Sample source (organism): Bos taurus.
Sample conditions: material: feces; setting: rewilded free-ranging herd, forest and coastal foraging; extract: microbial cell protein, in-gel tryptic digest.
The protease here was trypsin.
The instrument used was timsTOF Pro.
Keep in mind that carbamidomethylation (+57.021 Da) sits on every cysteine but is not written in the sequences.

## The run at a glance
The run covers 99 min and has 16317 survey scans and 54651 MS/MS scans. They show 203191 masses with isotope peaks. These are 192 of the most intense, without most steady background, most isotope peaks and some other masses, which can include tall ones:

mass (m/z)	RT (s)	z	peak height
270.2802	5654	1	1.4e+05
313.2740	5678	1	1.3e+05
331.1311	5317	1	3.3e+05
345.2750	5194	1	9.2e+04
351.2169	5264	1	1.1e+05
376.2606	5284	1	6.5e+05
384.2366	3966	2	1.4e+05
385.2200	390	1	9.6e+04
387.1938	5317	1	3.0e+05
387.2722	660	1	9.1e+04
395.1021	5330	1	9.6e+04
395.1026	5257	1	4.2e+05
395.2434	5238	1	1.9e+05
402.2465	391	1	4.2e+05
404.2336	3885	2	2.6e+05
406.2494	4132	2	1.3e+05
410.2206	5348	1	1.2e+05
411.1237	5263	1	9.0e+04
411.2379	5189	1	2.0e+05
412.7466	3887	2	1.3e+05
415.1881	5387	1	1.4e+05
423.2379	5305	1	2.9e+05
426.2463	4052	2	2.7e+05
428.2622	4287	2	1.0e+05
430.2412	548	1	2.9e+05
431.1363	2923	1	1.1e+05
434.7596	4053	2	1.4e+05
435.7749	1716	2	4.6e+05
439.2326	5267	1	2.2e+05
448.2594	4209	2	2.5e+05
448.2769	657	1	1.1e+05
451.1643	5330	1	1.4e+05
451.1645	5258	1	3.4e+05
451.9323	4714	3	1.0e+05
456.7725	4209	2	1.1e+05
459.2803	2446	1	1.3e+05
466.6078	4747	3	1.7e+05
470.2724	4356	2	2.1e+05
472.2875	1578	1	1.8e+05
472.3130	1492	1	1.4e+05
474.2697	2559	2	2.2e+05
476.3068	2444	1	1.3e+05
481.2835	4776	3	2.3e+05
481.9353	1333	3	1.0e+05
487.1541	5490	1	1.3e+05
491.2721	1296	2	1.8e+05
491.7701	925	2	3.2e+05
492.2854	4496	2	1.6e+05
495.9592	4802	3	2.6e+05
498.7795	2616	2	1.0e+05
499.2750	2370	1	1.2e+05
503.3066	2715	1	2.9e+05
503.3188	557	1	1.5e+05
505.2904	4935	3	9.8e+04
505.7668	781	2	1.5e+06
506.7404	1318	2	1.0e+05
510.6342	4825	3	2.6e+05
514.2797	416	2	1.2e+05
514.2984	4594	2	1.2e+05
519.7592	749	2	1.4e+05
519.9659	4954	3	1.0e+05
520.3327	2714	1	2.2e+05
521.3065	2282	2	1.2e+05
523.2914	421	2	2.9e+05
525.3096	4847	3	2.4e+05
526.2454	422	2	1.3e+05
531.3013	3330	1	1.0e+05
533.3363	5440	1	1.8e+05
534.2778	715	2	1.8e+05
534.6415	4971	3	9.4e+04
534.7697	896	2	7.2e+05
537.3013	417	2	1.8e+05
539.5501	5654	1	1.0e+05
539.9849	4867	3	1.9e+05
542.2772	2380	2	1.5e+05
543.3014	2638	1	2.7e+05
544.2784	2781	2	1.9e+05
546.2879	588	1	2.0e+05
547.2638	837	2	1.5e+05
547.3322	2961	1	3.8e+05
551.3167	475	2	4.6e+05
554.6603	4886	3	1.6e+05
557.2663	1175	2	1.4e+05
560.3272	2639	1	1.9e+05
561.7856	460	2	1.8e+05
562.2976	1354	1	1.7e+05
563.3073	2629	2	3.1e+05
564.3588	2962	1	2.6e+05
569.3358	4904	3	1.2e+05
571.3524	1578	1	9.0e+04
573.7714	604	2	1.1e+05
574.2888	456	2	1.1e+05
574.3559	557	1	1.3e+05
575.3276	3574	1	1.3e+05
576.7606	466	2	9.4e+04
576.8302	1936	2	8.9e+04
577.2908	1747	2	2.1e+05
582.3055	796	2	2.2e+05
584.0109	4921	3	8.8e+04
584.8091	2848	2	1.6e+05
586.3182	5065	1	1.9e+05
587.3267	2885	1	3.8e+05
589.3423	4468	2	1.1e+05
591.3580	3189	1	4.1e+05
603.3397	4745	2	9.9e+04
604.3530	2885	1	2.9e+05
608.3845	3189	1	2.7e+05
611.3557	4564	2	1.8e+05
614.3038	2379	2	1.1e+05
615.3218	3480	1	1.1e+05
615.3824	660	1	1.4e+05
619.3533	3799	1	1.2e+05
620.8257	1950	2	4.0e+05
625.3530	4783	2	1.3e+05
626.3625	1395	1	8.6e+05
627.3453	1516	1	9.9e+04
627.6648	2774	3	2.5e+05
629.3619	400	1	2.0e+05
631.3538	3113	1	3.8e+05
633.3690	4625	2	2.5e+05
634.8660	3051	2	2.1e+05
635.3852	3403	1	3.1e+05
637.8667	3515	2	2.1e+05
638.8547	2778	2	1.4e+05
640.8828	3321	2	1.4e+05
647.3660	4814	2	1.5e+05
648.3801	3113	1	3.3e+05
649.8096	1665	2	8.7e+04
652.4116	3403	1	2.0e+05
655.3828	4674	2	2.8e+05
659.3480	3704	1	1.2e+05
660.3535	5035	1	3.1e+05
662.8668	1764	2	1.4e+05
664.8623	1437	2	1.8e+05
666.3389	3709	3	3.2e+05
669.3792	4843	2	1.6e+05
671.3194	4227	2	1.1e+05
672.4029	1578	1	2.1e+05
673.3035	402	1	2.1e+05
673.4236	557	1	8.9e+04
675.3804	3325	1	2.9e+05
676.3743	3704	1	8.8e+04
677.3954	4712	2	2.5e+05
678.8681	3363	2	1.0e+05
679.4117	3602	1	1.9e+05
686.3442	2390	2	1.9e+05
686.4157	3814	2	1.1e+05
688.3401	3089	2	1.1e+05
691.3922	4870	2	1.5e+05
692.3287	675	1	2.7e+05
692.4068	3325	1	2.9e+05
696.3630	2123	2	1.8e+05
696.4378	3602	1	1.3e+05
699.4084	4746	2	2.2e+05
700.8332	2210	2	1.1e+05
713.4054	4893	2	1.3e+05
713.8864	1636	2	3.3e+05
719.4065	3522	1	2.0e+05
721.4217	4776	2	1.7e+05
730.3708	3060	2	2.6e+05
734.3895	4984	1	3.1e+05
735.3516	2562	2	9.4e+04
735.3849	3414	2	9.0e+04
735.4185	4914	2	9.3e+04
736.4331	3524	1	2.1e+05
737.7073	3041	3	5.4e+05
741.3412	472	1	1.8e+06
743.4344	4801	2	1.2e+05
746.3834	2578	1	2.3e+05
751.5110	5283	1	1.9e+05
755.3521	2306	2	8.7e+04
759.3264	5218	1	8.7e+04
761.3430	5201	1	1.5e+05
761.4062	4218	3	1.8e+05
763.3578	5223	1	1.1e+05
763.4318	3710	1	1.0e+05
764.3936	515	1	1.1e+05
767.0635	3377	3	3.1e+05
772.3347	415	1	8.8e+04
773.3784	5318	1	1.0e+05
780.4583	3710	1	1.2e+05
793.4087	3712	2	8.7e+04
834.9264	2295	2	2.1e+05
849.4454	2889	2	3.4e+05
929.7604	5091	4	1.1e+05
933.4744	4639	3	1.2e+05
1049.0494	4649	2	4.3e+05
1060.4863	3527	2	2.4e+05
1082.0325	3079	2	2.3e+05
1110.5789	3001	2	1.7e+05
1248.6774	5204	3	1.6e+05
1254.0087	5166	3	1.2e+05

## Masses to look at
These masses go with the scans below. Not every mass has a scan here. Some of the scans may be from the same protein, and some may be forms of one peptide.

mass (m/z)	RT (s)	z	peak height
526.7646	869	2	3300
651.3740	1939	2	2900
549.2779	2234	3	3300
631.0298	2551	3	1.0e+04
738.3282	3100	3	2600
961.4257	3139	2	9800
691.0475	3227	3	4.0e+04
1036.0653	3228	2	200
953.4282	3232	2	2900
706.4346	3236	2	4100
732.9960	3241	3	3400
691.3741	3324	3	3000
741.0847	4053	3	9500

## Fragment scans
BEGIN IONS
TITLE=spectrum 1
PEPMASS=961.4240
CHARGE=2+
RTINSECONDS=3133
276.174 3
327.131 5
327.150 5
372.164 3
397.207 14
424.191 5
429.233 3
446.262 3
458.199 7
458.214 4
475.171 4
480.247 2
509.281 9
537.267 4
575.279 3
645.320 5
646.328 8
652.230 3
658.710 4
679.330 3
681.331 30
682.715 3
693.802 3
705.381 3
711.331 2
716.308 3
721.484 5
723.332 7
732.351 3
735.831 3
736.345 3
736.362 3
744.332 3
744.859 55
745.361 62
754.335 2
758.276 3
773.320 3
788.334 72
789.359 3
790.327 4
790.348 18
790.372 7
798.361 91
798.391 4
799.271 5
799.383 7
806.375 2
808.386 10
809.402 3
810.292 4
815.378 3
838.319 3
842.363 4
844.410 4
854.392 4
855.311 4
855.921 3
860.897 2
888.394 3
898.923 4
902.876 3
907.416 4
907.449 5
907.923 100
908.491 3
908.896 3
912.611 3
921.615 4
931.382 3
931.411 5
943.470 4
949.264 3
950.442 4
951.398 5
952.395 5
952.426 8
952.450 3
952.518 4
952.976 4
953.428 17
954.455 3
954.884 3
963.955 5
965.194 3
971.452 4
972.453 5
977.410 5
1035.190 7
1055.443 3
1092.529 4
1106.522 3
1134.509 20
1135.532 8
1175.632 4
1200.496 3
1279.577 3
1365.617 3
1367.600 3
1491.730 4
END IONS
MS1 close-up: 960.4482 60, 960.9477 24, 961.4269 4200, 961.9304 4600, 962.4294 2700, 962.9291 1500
Candidates, best first: {"YYPLGETFYP[+15.9949]GPECGR": "35%", "none of these": "65%"}
Peak annotations: 327.131 b2+; 397.207 internal PLGE; 424.191 b3+; 537.267 b4+; 645.320 internal PLGETF; 723.332 b6+; 788.334 y7+; 789.359 y14-H2O++; 798.361 y14++; 806.375 b7-H2O+; 951.398 y8+; 952.395 y8+ 13C; 952.426 prec-H2O++; 953.428 b8-H2O+; 971.452 b8+; 1106.522 a9+; 1134.509 b9+

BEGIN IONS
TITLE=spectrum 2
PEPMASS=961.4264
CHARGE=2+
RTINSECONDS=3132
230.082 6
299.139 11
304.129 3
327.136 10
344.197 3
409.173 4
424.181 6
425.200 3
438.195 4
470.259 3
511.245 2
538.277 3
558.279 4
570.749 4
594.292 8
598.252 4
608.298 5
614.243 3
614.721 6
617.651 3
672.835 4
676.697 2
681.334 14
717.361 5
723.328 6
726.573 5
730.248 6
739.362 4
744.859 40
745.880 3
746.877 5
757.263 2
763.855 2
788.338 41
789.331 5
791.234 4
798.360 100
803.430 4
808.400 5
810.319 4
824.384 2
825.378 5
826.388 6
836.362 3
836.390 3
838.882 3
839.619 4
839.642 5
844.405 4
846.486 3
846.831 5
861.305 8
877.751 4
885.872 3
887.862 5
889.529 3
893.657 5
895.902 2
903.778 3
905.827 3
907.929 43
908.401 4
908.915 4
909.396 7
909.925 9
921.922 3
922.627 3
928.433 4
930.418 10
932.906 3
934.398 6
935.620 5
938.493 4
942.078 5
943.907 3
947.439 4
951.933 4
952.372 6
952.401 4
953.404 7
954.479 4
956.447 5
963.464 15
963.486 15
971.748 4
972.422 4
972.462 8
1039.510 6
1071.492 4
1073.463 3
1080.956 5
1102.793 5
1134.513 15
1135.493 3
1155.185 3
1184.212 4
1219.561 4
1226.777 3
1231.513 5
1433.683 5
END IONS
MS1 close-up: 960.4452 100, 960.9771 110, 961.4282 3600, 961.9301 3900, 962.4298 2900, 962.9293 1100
Candidates, best first: unidentified

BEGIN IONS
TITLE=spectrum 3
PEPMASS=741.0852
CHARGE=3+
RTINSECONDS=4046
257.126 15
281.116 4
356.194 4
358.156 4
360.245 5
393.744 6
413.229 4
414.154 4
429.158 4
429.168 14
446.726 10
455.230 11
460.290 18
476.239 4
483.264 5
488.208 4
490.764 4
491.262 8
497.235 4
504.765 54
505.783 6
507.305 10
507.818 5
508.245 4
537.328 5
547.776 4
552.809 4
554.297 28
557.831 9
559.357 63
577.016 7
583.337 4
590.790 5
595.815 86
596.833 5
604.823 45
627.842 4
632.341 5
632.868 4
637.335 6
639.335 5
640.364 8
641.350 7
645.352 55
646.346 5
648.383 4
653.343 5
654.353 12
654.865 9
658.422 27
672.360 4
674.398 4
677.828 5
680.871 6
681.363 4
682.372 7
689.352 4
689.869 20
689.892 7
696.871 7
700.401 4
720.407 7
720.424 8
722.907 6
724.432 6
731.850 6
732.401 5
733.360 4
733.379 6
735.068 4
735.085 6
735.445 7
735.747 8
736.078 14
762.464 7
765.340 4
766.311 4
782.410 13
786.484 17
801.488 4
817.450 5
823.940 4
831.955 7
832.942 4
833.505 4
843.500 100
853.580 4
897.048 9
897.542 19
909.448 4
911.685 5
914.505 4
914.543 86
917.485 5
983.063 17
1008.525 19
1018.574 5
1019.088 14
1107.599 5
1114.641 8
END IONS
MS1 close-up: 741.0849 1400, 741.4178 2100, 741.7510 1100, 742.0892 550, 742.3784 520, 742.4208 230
Candidates, best first: {"NAAGDPQRVVVTVAGQVVTLAR": "99%"}
Peak annotations: 257.126 b3+; 356.194 internal VAGQ; 393.744 y7++; 429.168 b5+; 455.230 b9++; 460.290 y4+; 504.765 b10++; 507.305 y10++; 554.297 b11++; 557.831 y11++; 559.357 y5+; 595.815 b12-H2O++; 604.823 b12++; 645.352 b13-H2O++; 648.383 y13-NH3++; 654.353 b13++; 658.422 y6+; 680.871 b14-H2O++; 681.363 b14-NH3++; 689.869 b14++; 735.085 prec-H2O+++; 782.410 b16++; 786.484 y7+; 831.955 b17++; 843.500 y8+; 897.048 y17++; 897.542 y17++ 13C; 909.448 b9+; 914.543 y9+; 983.063 y19++; 1008.525 b10+; 1018.574 y20++; 1107.599 b11+; 1114.641 y11+

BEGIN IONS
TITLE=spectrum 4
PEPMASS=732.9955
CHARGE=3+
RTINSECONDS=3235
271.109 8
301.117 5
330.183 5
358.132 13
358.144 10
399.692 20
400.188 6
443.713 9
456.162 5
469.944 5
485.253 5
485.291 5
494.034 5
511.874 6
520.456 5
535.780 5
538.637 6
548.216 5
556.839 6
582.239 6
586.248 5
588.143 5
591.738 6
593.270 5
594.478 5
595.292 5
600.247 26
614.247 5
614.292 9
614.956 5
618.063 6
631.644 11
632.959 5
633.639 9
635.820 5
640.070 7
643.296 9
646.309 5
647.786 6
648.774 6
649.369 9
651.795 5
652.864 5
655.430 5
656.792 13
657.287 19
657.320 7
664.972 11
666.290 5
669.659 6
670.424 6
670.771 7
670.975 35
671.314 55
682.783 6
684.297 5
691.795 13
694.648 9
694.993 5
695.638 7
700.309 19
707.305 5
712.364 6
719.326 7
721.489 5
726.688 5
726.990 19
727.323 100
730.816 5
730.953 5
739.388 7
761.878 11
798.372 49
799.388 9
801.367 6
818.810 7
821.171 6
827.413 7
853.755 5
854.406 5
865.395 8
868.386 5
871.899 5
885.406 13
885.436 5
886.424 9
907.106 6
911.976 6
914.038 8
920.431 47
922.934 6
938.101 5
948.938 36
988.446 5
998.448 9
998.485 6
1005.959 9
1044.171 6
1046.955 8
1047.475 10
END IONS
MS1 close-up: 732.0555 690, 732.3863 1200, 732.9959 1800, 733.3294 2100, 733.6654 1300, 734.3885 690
Candidates, best first: {"DANGPFSACHAALSPSEYFR": "99%"}
Peak annotations: 301.117 b3+; 358.132 b4+; 399.692 y6++; 456.162 internal SACH; 485.253 y3+; 591.738 b12-NH3++; 600.247 b12++; 614.292 y4+; 632.959 y17+++; 647.786 b13-H2O++; 656.792 b13++; 670.975 y18+++; 671.314 y18+++ 13C; 684.297 y5-NH3+; 691.795 b14-NH3++; 700.309 b14++; 719.326 y12++; 726.990 prec-H2O+++; 727.323 prec-NH3+++; 798.372 y6+; 868.386 y7-NH3+; 871.899 y15++; 885.406 y7+; 920.431 y16++; 948.938 y17++; 998.485 y8+; 1005.959 y18++

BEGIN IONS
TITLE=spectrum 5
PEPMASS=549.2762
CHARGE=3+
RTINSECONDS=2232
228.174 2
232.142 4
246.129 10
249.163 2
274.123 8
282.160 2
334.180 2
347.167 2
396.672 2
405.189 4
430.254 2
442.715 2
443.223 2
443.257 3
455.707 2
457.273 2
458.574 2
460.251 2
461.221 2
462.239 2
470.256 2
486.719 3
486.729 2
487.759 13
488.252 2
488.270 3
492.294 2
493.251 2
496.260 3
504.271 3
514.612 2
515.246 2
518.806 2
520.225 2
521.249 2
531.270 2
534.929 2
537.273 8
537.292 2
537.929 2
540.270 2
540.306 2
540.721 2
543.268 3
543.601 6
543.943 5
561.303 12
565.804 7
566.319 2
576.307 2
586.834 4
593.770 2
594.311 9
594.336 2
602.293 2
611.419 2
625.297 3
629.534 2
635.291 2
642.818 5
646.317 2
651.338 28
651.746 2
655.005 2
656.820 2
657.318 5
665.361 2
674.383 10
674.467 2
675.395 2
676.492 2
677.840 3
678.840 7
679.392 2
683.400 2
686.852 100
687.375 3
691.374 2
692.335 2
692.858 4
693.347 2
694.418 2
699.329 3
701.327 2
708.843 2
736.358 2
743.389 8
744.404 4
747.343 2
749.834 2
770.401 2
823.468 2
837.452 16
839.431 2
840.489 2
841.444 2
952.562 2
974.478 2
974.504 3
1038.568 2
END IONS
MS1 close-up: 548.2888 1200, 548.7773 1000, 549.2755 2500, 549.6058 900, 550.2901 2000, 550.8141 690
Candidates, best first: {"CLANGGVHYITLDGR": "99%"}
Peak annotations: 232.142 y2+; 246.129 a2+; 274.123 b2+; 347.167 y3+; 396.672 b8-NH3++; 405.189 b8++; 443.223 y4-NH3+; 460.251 y4+; 486.719 b9++; 487.759 y8++; 537.292 y9++; 543.268 b10++; 543.601 prec-NH3+++; 561.303 y5+; 565.804 y10++; 594.311 y11++; 642.818 y12-NH3++; 651.338 y12++; 674.383 y6+; 677.840 y13-H2O++; 686.852 y13++; 699.329 b13-NH3++; 736.358 b14++; 743.389 y14++; 837.452 y7+; 974.504 y8+

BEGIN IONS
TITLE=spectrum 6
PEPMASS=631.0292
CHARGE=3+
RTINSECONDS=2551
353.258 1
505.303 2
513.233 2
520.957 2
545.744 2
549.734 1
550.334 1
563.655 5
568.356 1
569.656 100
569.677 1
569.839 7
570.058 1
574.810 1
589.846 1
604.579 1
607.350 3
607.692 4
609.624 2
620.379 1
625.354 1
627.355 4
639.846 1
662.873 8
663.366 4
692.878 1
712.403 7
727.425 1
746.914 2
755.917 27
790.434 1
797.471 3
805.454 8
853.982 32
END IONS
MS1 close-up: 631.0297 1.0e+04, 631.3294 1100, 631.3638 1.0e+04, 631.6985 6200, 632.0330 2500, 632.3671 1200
Candidates, best first: {"ALPVSVADGRLLVTHGASK": "90%"}
Peak annotations: 569.656 y17+++; 569.839 y11++; 607.350 y18+++; 620.379 b7-H2O+; 625.354 prec-NH3+++; 627.355 y12++; 662.873 y13++; 712.403 y14++; 746.914 y15-H2O++; 755.917 y15++; 805.454 y16++; 853.982 y17++

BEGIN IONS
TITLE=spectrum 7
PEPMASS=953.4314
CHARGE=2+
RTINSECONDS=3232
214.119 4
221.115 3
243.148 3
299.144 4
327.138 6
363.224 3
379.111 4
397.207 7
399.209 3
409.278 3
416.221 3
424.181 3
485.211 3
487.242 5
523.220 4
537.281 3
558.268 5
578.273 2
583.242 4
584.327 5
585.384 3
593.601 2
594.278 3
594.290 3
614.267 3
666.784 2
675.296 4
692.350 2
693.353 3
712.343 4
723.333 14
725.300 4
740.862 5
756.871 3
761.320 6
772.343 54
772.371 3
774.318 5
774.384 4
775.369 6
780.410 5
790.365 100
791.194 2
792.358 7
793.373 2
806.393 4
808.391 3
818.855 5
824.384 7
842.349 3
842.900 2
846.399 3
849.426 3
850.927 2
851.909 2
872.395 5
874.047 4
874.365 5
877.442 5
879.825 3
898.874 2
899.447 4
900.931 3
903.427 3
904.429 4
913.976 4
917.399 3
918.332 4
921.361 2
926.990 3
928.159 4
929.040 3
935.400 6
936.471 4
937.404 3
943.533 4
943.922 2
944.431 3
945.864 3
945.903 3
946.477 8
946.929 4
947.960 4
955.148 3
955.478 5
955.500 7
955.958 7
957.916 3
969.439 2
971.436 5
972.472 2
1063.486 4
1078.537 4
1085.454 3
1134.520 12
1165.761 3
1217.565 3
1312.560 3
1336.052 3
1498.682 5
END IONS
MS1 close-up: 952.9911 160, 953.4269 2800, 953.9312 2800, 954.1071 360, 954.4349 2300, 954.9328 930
Candidates, best first: {"YYPLGETFYPGPECGR": "99%"}
Peak annotations: 299.144 a2+; 327.138 b2+; 397.207 internal PLGE; 424.181 b3+; 537.281 b4+; 594.290 b5+; 675.296 y6+; 723.333 b6+; 772.343 y7+; 790.365 y14++; 824.384 b7+; 917.399 y8-H2O+; 935.400 y8+; 944.431 prec-H2O++; 971.436 b8+; 1134.520 b9+; 1312.560 y11+

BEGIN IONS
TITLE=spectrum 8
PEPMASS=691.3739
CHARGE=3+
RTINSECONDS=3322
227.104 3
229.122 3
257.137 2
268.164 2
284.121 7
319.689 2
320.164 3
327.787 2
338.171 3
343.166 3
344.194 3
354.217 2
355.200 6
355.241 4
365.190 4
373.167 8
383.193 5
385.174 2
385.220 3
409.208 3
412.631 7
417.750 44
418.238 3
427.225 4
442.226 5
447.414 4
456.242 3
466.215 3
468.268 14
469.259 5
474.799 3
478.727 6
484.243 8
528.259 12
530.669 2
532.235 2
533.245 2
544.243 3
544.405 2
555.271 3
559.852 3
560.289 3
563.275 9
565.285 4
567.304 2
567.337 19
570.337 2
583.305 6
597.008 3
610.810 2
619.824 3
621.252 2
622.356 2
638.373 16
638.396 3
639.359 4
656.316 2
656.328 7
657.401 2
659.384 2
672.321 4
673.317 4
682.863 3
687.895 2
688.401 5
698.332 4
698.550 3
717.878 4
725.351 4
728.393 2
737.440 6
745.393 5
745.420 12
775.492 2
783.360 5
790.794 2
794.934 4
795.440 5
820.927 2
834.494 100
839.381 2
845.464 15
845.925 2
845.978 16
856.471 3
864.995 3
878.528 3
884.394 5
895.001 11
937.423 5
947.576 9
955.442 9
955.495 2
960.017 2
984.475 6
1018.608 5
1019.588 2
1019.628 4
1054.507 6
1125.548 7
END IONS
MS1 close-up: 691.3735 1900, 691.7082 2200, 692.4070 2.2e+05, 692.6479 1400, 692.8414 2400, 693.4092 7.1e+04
Candidates, best first: {"GPQ[+0.9840]VTVDGEAVALPVAVGHVR": "95%"}
Peak annotations: 227.104 internal PQ[+0.9840]; 268.164 internal PVA; 284.121 b3+; 319.689 y6++; 355.200 a4+; 365.190 internal AVGH; 383.193 b4+; 417.750 y8++; 456.242 a5+; 468.268 y4+; 484.243 b5+; 567.337 y5+; 583.305 b6+; 638.373 y6+; 659.384 y13++; 687.895 y14++; 698.332 b7+; 737.440 y7+; 745.420 y15++; 794.934 y16++; 795.440 y16++ 13C; 834.494 y8+; 845.464 y17++; 884.394 b9+; 895.001 y18++; 937.423 b10-H2O+; 947.576 y9+; 955.442 b10+; 1018.608 y10+; 1054.507 b11+; 1125.548 b12+

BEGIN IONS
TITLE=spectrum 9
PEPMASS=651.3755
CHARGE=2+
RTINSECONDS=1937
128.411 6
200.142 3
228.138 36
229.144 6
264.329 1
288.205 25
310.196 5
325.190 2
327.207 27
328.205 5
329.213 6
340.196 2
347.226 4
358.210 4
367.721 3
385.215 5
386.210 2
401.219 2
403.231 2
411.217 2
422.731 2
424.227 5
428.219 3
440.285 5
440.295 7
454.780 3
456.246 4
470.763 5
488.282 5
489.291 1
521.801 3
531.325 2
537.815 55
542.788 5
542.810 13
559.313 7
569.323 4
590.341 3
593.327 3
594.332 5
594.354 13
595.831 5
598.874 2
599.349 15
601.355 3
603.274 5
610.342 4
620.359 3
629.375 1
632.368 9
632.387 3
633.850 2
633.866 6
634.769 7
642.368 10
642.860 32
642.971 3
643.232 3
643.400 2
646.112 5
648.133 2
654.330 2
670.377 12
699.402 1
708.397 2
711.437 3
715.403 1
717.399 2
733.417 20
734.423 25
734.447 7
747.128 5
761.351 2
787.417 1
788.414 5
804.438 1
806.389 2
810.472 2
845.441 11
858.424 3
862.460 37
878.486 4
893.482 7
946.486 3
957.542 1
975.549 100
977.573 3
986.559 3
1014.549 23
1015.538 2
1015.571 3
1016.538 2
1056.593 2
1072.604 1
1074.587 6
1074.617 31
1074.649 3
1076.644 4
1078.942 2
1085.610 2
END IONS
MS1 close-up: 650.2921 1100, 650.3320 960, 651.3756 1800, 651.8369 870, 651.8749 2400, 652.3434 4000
Candidates, best first: {"NIVLQ[+0.9840]TTKDLR": "99%"}
Peak annotations: 200.142 a2+; 228.138 b2+; 288.205 y2+; 327.207 b3+; 358.210 y6-H2O++; 385.215 y3-H2O+; 386.210 y3-NH3+; 403.231 y3+; 422.731 y7-H2O++; 440.285 b4+; 488.282 y8++; 531.325 y4+; 537.815 y9++; 569.323 b5+; 594.354 y10++; 632.368 y5+; 642.368 prec-H2O++; 642.860 prec-NH3++; 670.377 b6+; 715.403 y6-H2O+; 733.417 y6+; 845.441 y7-NH3+; 862.460 y7+; 957.542 y8-H2O+; 975.549 y8+; 986.559 a9+; 1014.549 b9+; 1056.593 y9-H2O+; 1074.617 y9+

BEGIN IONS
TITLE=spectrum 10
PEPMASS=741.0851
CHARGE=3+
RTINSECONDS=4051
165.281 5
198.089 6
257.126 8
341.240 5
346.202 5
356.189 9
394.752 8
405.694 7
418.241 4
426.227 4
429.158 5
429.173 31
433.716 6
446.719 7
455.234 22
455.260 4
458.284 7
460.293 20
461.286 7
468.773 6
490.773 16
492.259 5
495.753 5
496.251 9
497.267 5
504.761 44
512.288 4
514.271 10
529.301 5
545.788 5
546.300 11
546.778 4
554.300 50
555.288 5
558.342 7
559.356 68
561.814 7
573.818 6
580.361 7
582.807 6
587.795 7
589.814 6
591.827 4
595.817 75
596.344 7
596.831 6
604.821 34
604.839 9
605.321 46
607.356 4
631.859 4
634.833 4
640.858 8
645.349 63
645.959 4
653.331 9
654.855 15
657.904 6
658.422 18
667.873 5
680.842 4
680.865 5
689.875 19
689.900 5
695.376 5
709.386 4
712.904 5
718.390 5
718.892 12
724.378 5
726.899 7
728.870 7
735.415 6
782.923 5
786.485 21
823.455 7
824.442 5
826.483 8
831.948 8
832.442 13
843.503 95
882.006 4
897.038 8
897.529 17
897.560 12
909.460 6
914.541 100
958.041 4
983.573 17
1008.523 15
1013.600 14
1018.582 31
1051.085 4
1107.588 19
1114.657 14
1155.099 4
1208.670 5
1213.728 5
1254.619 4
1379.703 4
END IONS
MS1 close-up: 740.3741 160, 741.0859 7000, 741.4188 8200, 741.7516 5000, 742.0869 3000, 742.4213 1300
The same precursor as scan 3 and at about the same time. Shared peaks include scan 3's y5+, y6+, y7+, y8+, y9+, y11+, y17++ and y20++.
Candidates, best first: {"NAAGDPQRVVVTVAGQVVTLAR": "99%"}
Peak annotations: 257.126 b3+; 356.189 internal VAGQ; 405.694 b8++; 429.173 b5+; 446.719 b9-NH3++; 455.234 b9++; 460.293 y4+; 495.753 b10-H2O++; 496.251 b10-NH3++; 504.761 b10++; 545.788 b11-NH3++; 554.300 b11++; 559.356 y5+; 595.817 b12-H2O++; 604.821 b12++; 605.321 b12++ 13C; 645.349 b13-H2O++; 658.422 y6+; 680.865 b14-H2O++; 689.875 b14++; 709.386 b15-H2O++; 718.390 b15++; 735.415 prec-NH3+++; 786.485 y7+; 826.483 y8-NH3+; 831.948 b17++; 843.503 y8+; 897.038 y17++; 909.460 b9+; 914.541 y9+; 1008.523 b10+; 1013.600 y10+; 1018.582 y20++; 1107.588 b11+; 1114.657 y11+; 1213.728 y12+

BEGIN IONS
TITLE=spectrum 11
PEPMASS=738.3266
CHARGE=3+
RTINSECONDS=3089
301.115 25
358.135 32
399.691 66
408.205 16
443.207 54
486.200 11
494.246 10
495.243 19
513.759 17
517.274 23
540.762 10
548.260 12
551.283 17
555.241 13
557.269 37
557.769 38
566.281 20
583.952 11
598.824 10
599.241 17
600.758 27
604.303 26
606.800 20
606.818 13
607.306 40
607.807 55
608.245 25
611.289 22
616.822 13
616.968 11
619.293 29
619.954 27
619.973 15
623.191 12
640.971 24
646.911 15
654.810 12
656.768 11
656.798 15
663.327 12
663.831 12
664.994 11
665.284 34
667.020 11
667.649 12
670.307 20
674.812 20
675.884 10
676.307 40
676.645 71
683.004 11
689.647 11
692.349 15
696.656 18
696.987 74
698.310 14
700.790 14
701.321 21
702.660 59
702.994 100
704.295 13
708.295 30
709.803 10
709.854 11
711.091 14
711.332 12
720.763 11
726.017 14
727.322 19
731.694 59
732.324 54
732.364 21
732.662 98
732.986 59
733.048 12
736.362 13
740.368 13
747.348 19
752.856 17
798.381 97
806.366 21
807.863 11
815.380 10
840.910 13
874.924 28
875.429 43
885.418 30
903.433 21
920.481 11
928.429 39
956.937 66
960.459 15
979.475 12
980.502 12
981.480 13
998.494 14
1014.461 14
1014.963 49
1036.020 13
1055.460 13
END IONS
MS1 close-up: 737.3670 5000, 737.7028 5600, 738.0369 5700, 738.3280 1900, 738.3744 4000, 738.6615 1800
Candidates, best first: {"DANGPFSACH[+15.9949]AALSPSEYFR": "35%", "none of these": "65%"}
Peak annotations: 301.115 b3+; 358.135 b4+; 399.691 y6++; 443.207 y7++; 599.241 b12-H2O++; 608.245 b12++; 676.307 y18+++; 676.645 y18+++ 13C; 701.321 y5+; 708.295 b14++; 727.322 y12++; 732.324 prec-H2O+++; 732.662 prec-NH3+++; 798.381 y6+; 806.366 y14++; 885.418 y7+; 928.429 y16++; 956.937 y17++; 981.480 y8-NH3+; 998.494 y8+

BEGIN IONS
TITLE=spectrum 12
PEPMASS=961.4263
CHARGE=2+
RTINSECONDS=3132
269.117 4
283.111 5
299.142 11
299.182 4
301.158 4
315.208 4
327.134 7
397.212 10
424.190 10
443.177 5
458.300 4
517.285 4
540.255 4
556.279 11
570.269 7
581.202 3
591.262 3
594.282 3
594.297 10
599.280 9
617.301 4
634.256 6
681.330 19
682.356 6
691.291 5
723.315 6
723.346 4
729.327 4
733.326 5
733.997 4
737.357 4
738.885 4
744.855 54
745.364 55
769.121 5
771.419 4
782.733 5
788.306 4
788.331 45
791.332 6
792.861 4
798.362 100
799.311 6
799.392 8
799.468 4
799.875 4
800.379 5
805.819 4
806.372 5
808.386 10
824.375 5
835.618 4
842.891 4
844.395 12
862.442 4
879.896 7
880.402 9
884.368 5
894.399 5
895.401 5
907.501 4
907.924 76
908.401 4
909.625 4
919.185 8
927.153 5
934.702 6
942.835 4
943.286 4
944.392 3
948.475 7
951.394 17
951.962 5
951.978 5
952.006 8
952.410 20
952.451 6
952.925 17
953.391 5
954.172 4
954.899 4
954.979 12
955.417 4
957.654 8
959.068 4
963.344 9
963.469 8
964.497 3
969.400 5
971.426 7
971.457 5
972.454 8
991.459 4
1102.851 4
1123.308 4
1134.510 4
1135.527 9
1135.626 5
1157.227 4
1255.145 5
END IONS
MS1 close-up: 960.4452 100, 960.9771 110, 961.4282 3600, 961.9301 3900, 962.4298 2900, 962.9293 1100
Relative to scan 7, this peptide measures about 15.99 Da heavier. Shared peaks include scan 7's b2+, b3+, b5+, b6+, b7+, b8+ and b9+. Shifted by that mass, divided by the ion's charge: that scan's y6+ to 691.291, y7+ to 788.331, y8+ to 951.394, y14++ to 798.362.
Candidates, best first: {"YYPLGETFYPGP[+15.9949]ECGR": "50%", "YYPLGETFYP[+15.9949]GPECGR": "20%", "none of these": "30%"}
Localization is not certain.
Peak annotations for the leading candidate: 299.142 a2+; 327.134 b2+; 424.190 b3+; 591.262 y10-H2O++; 594.297 b5+; 634.256 y5+; 691.291 y6+; 723.346 b6+; 788.331 y7+; 798.362 y14++; 806.372 b7-H2O+; 824.375 b7+; 879.896 y15++; 880.402 y15++ 13C; 951.394 y8+; 952.410 prec-H2O++; 952.925 prec-NH3++; 971.457 b8+; 1134.510 b9+

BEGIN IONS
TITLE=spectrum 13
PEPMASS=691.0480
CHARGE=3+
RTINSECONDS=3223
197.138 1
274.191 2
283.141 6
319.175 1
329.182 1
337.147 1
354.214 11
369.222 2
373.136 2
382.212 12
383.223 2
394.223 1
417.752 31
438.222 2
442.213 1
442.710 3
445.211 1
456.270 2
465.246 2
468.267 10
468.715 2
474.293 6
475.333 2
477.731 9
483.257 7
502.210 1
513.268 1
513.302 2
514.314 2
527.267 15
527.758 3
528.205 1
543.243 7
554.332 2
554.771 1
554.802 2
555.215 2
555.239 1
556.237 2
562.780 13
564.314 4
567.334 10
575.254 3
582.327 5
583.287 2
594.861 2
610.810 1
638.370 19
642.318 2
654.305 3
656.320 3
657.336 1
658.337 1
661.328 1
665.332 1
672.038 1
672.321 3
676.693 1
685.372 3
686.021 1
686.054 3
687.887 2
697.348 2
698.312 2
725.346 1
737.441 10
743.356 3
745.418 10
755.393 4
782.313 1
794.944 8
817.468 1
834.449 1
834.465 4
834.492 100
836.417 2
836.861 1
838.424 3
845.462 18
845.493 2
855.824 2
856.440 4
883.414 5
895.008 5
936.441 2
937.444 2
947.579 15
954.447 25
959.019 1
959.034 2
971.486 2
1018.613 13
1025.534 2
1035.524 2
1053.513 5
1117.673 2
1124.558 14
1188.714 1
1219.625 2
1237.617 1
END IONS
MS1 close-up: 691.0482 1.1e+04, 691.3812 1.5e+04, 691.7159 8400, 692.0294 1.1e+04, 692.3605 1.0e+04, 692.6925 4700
Compared with scan 8, the neutral mass is about 0.98 Da lighter. The peaks in common include that scan's y8++, y9+, y10+, y14++, y15++, y16++, y17++ and y18++. Shifted by that mass: that scan's b3+ to 283.141, b4+ to 382.212, b5+ to 483.257, b6+ to 582.327, b7+ to 697.348.
Candidates, best first: {"GPQVTVDGEAVALPVAVGHVR": "98%"}
Peak annotations: 274.191 y2+; 283.141 b3+; 329.182 internal QVT; 354.214 a4+; 369.222 y7++; 373.136 internal DGEA; 382.212 b4+; 394.223 y3-NH3+; 417.752 y8++; 465.246 b5-H2O+; 468.267 y4+; 474.293 y9++; 483.257 b5+; 554.332 a6+; 564.314 b6-H2O+; 567.334 y5+; 582.327 b6+; 594.861 y12++; 638.370 y6+; 672.038 y20+++; 685.372 prec-NH3+++; 687.887 y14++; 697.348 b7+; 737.441 y7+; 745.418 y15++; 794.944 y16++; 817.468 y8-NH3+; 834.492 y8+; 845.462 y17++; 883.414 b9+; 895.008 y18++; 936.441 b10-H2O+; 937.444 b10-NH3+; 947.579 y9+; 954.447 b10+; 959.034 y19++; 1018.613 y10+; 1035.524 b11-H2O+; 1053.513 b11+; 1117.673 y11+; 1124.558 b12+; 1188.714 y12+; 1219.625 b13-H2O+

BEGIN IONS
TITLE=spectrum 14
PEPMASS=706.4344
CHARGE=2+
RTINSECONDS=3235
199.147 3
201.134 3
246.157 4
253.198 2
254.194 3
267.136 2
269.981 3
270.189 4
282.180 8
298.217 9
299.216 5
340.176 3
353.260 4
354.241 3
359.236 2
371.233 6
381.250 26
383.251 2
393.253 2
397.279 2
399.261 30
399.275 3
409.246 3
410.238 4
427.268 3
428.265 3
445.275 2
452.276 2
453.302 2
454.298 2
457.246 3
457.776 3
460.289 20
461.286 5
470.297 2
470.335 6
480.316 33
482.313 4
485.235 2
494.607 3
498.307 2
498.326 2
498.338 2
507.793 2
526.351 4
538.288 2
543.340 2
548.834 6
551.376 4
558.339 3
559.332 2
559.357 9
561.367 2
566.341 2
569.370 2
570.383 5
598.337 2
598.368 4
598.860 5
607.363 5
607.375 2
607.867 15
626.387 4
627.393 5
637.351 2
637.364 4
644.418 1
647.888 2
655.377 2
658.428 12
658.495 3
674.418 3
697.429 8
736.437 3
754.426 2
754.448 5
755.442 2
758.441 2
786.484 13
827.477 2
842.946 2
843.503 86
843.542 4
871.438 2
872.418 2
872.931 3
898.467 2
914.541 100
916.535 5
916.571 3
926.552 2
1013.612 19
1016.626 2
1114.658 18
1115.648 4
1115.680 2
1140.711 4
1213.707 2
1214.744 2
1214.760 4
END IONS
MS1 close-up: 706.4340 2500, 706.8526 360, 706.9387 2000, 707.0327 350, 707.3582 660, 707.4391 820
Compared with scan 10, the neutral mass is about 809.38 Da lighter. Recurring here: that scan's y4+, y5+, y6+, y7+, y8+, y9+, y10+ and y11+. Moved by the same mass: scan 10's b10+ to 199.147 (b2+ here), b11+ to 298.217 (b3+ here).
Candidates, best first: {"VVVTVAGQVVTLAR": "99%"}
Peak annotations: 199.147 b2+; 246.157 y2+; 298.217 b3+; 359.236 y3+; 381.250 b4-H2O+; 399.261 b4+; 457.776 y9++; 460.289 y4+; 470.335 a5+; 480.316 b5-H2O+; 498.307 y10-H2O++; 498.326 b5+; 548.834 y11-H2O++; 559.357 y5+; 569.370 b6+; 598.368 y12-H2O++; 598.860 y12-NH3++; 607.363 y12++; 626.387 b7+; 647.888 y13-H2O++; 658.428 y6+; 697.429 prec-H2O++; 736.437 b8-H2O+; 754.448 b8+; 786.484 y7+; 843.503 y8+; 914.541 y9+; 1013.612 y10+; 1114.658 y11+

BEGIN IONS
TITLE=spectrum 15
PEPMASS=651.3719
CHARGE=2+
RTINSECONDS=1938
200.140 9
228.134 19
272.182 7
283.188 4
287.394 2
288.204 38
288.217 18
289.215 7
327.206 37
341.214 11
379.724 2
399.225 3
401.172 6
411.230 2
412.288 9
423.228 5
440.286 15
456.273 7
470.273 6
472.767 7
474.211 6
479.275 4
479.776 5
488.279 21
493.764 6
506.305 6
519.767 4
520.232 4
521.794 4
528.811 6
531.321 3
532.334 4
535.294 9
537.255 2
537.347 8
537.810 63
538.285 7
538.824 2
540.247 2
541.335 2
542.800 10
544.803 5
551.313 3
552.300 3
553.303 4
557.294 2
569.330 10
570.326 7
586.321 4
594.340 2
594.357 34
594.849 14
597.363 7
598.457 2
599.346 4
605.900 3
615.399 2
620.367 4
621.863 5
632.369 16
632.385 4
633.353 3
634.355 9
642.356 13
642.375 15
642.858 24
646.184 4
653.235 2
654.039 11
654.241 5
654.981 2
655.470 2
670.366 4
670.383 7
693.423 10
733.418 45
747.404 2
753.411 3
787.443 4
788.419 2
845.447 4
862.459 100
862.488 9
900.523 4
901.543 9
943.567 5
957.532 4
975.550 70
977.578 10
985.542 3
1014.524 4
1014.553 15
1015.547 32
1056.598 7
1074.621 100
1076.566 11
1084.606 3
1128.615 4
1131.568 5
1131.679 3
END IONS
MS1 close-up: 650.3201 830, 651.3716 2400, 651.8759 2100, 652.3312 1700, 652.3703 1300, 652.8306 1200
The same precursor as scan 9 and at about the same time. The peaks in common include that scan's y5+, y6+, y7+, y8+, y8++, y9+, y9++ and y10++.
Candidates, best first: {"NIVLQ[+0.9840]TTKDLR": "99%"}
Peak annotations: 200.140 a2+; 228.134 b2+; 288.204 y2+; 327.206 b3+; 423.228 y7-NH3++; 440.286 b4+; 479.275 y8-H2O++; 479.776 y8-H2O++ 13C; 488.279 y8++; 528.811 y9-H2O++; 531.321 y4+; 537.810 y9++; 541.335 a5+; 551.313 b5-H2O+; 552.300 b5-NH3+; 569.330 b5+; 594.357 y10++; 632.369 y5+; 642.375 prec-H2O++; 642.858 prec-NH3++; 670.383 b6+; 733.418 y6+; 753.411 b7-H2O+; 845.447 y7-NH3+; 862.459 y7+; 957.532 y8-H2O+; 975.550 y8+; 1014.553 b9+; 1056.598 y9-H2O+; 1074.621 y9+

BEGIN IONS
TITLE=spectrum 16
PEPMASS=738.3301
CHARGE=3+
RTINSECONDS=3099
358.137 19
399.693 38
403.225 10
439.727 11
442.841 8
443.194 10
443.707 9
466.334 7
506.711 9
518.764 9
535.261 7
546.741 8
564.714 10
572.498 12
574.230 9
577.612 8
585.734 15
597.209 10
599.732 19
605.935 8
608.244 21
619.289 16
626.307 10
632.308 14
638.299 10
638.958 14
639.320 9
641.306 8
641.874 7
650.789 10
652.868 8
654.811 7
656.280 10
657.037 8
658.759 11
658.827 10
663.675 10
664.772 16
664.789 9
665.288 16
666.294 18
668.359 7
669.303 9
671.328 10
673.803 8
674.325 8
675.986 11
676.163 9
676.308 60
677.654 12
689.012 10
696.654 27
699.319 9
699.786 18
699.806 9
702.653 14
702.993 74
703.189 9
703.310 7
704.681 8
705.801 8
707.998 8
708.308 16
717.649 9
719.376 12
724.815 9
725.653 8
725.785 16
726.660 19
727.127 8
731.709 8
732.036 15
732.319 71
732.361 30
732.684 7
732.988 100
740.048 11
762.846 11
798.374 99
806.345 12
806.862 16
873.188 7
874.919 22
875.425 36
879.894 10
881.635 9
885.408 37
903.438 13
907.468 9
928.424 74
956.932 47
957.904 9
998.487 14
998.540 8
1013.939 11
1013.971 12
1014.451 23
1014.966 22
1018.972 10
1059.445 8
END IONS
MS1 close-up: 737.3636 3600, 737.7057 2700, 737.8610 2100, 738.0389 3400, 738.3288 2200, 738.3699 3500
Candidates, best first: unidentified

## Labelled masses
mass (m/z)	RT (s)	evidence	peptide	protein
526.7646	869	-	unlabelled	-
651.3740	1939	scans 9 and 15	NIVLQ[+0.9840]TTKDLR	FCGBP
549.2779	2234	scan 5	CLANGGVHYITLDGR	FCGBP
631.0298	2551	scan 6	ALPVSVADGRLLVTHGASK	FCGBP
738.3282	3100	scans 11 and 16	DANGPFSACH[+15.9949]AALSPSEYFR (only a guess)	FCGBP, if the peptide is right
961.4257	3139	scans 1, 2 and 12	YYPLGETFYPGP[+15.9949]ECGR (uncertain)	FCGBP, if the peptide is right
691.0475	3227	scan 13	GPQVTVDGEAVALPVAVGHVR	FCGBP
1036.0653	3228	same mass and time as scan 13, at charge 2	GPQVTVDGEAVALPVAVGHVR	FCGBP
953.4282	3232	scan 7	YYPLGETFYPGPECGR	FCGBP
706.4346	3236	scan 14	VVVTVAGQVVTLAR	FCGBP
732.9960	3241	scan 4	DANGPFSACHAALSPSEYFR	FCGBP
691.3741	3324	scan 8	GPQ[+0.9840]VTVDGEAVALPVAVGHVR	FCGBP
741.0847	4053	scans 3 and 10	NAAGDPQRVVVTVAGQVVTLAR	FCGBP

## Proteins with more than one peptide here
- Scans 3, 4, 5, 6, 7, 8, 9, 10, 13, 14 and 15: 8 peptides of Fc gamma binding protein (FCGBP, A0AAA9SGY6). These scans cover residues 1761-1779, 2397-2412, 2453-2467, 2499-2541, 2548-2558 and 2652-2671 of its 3001 residues. Scans 1, 11 and 12 may belong here too.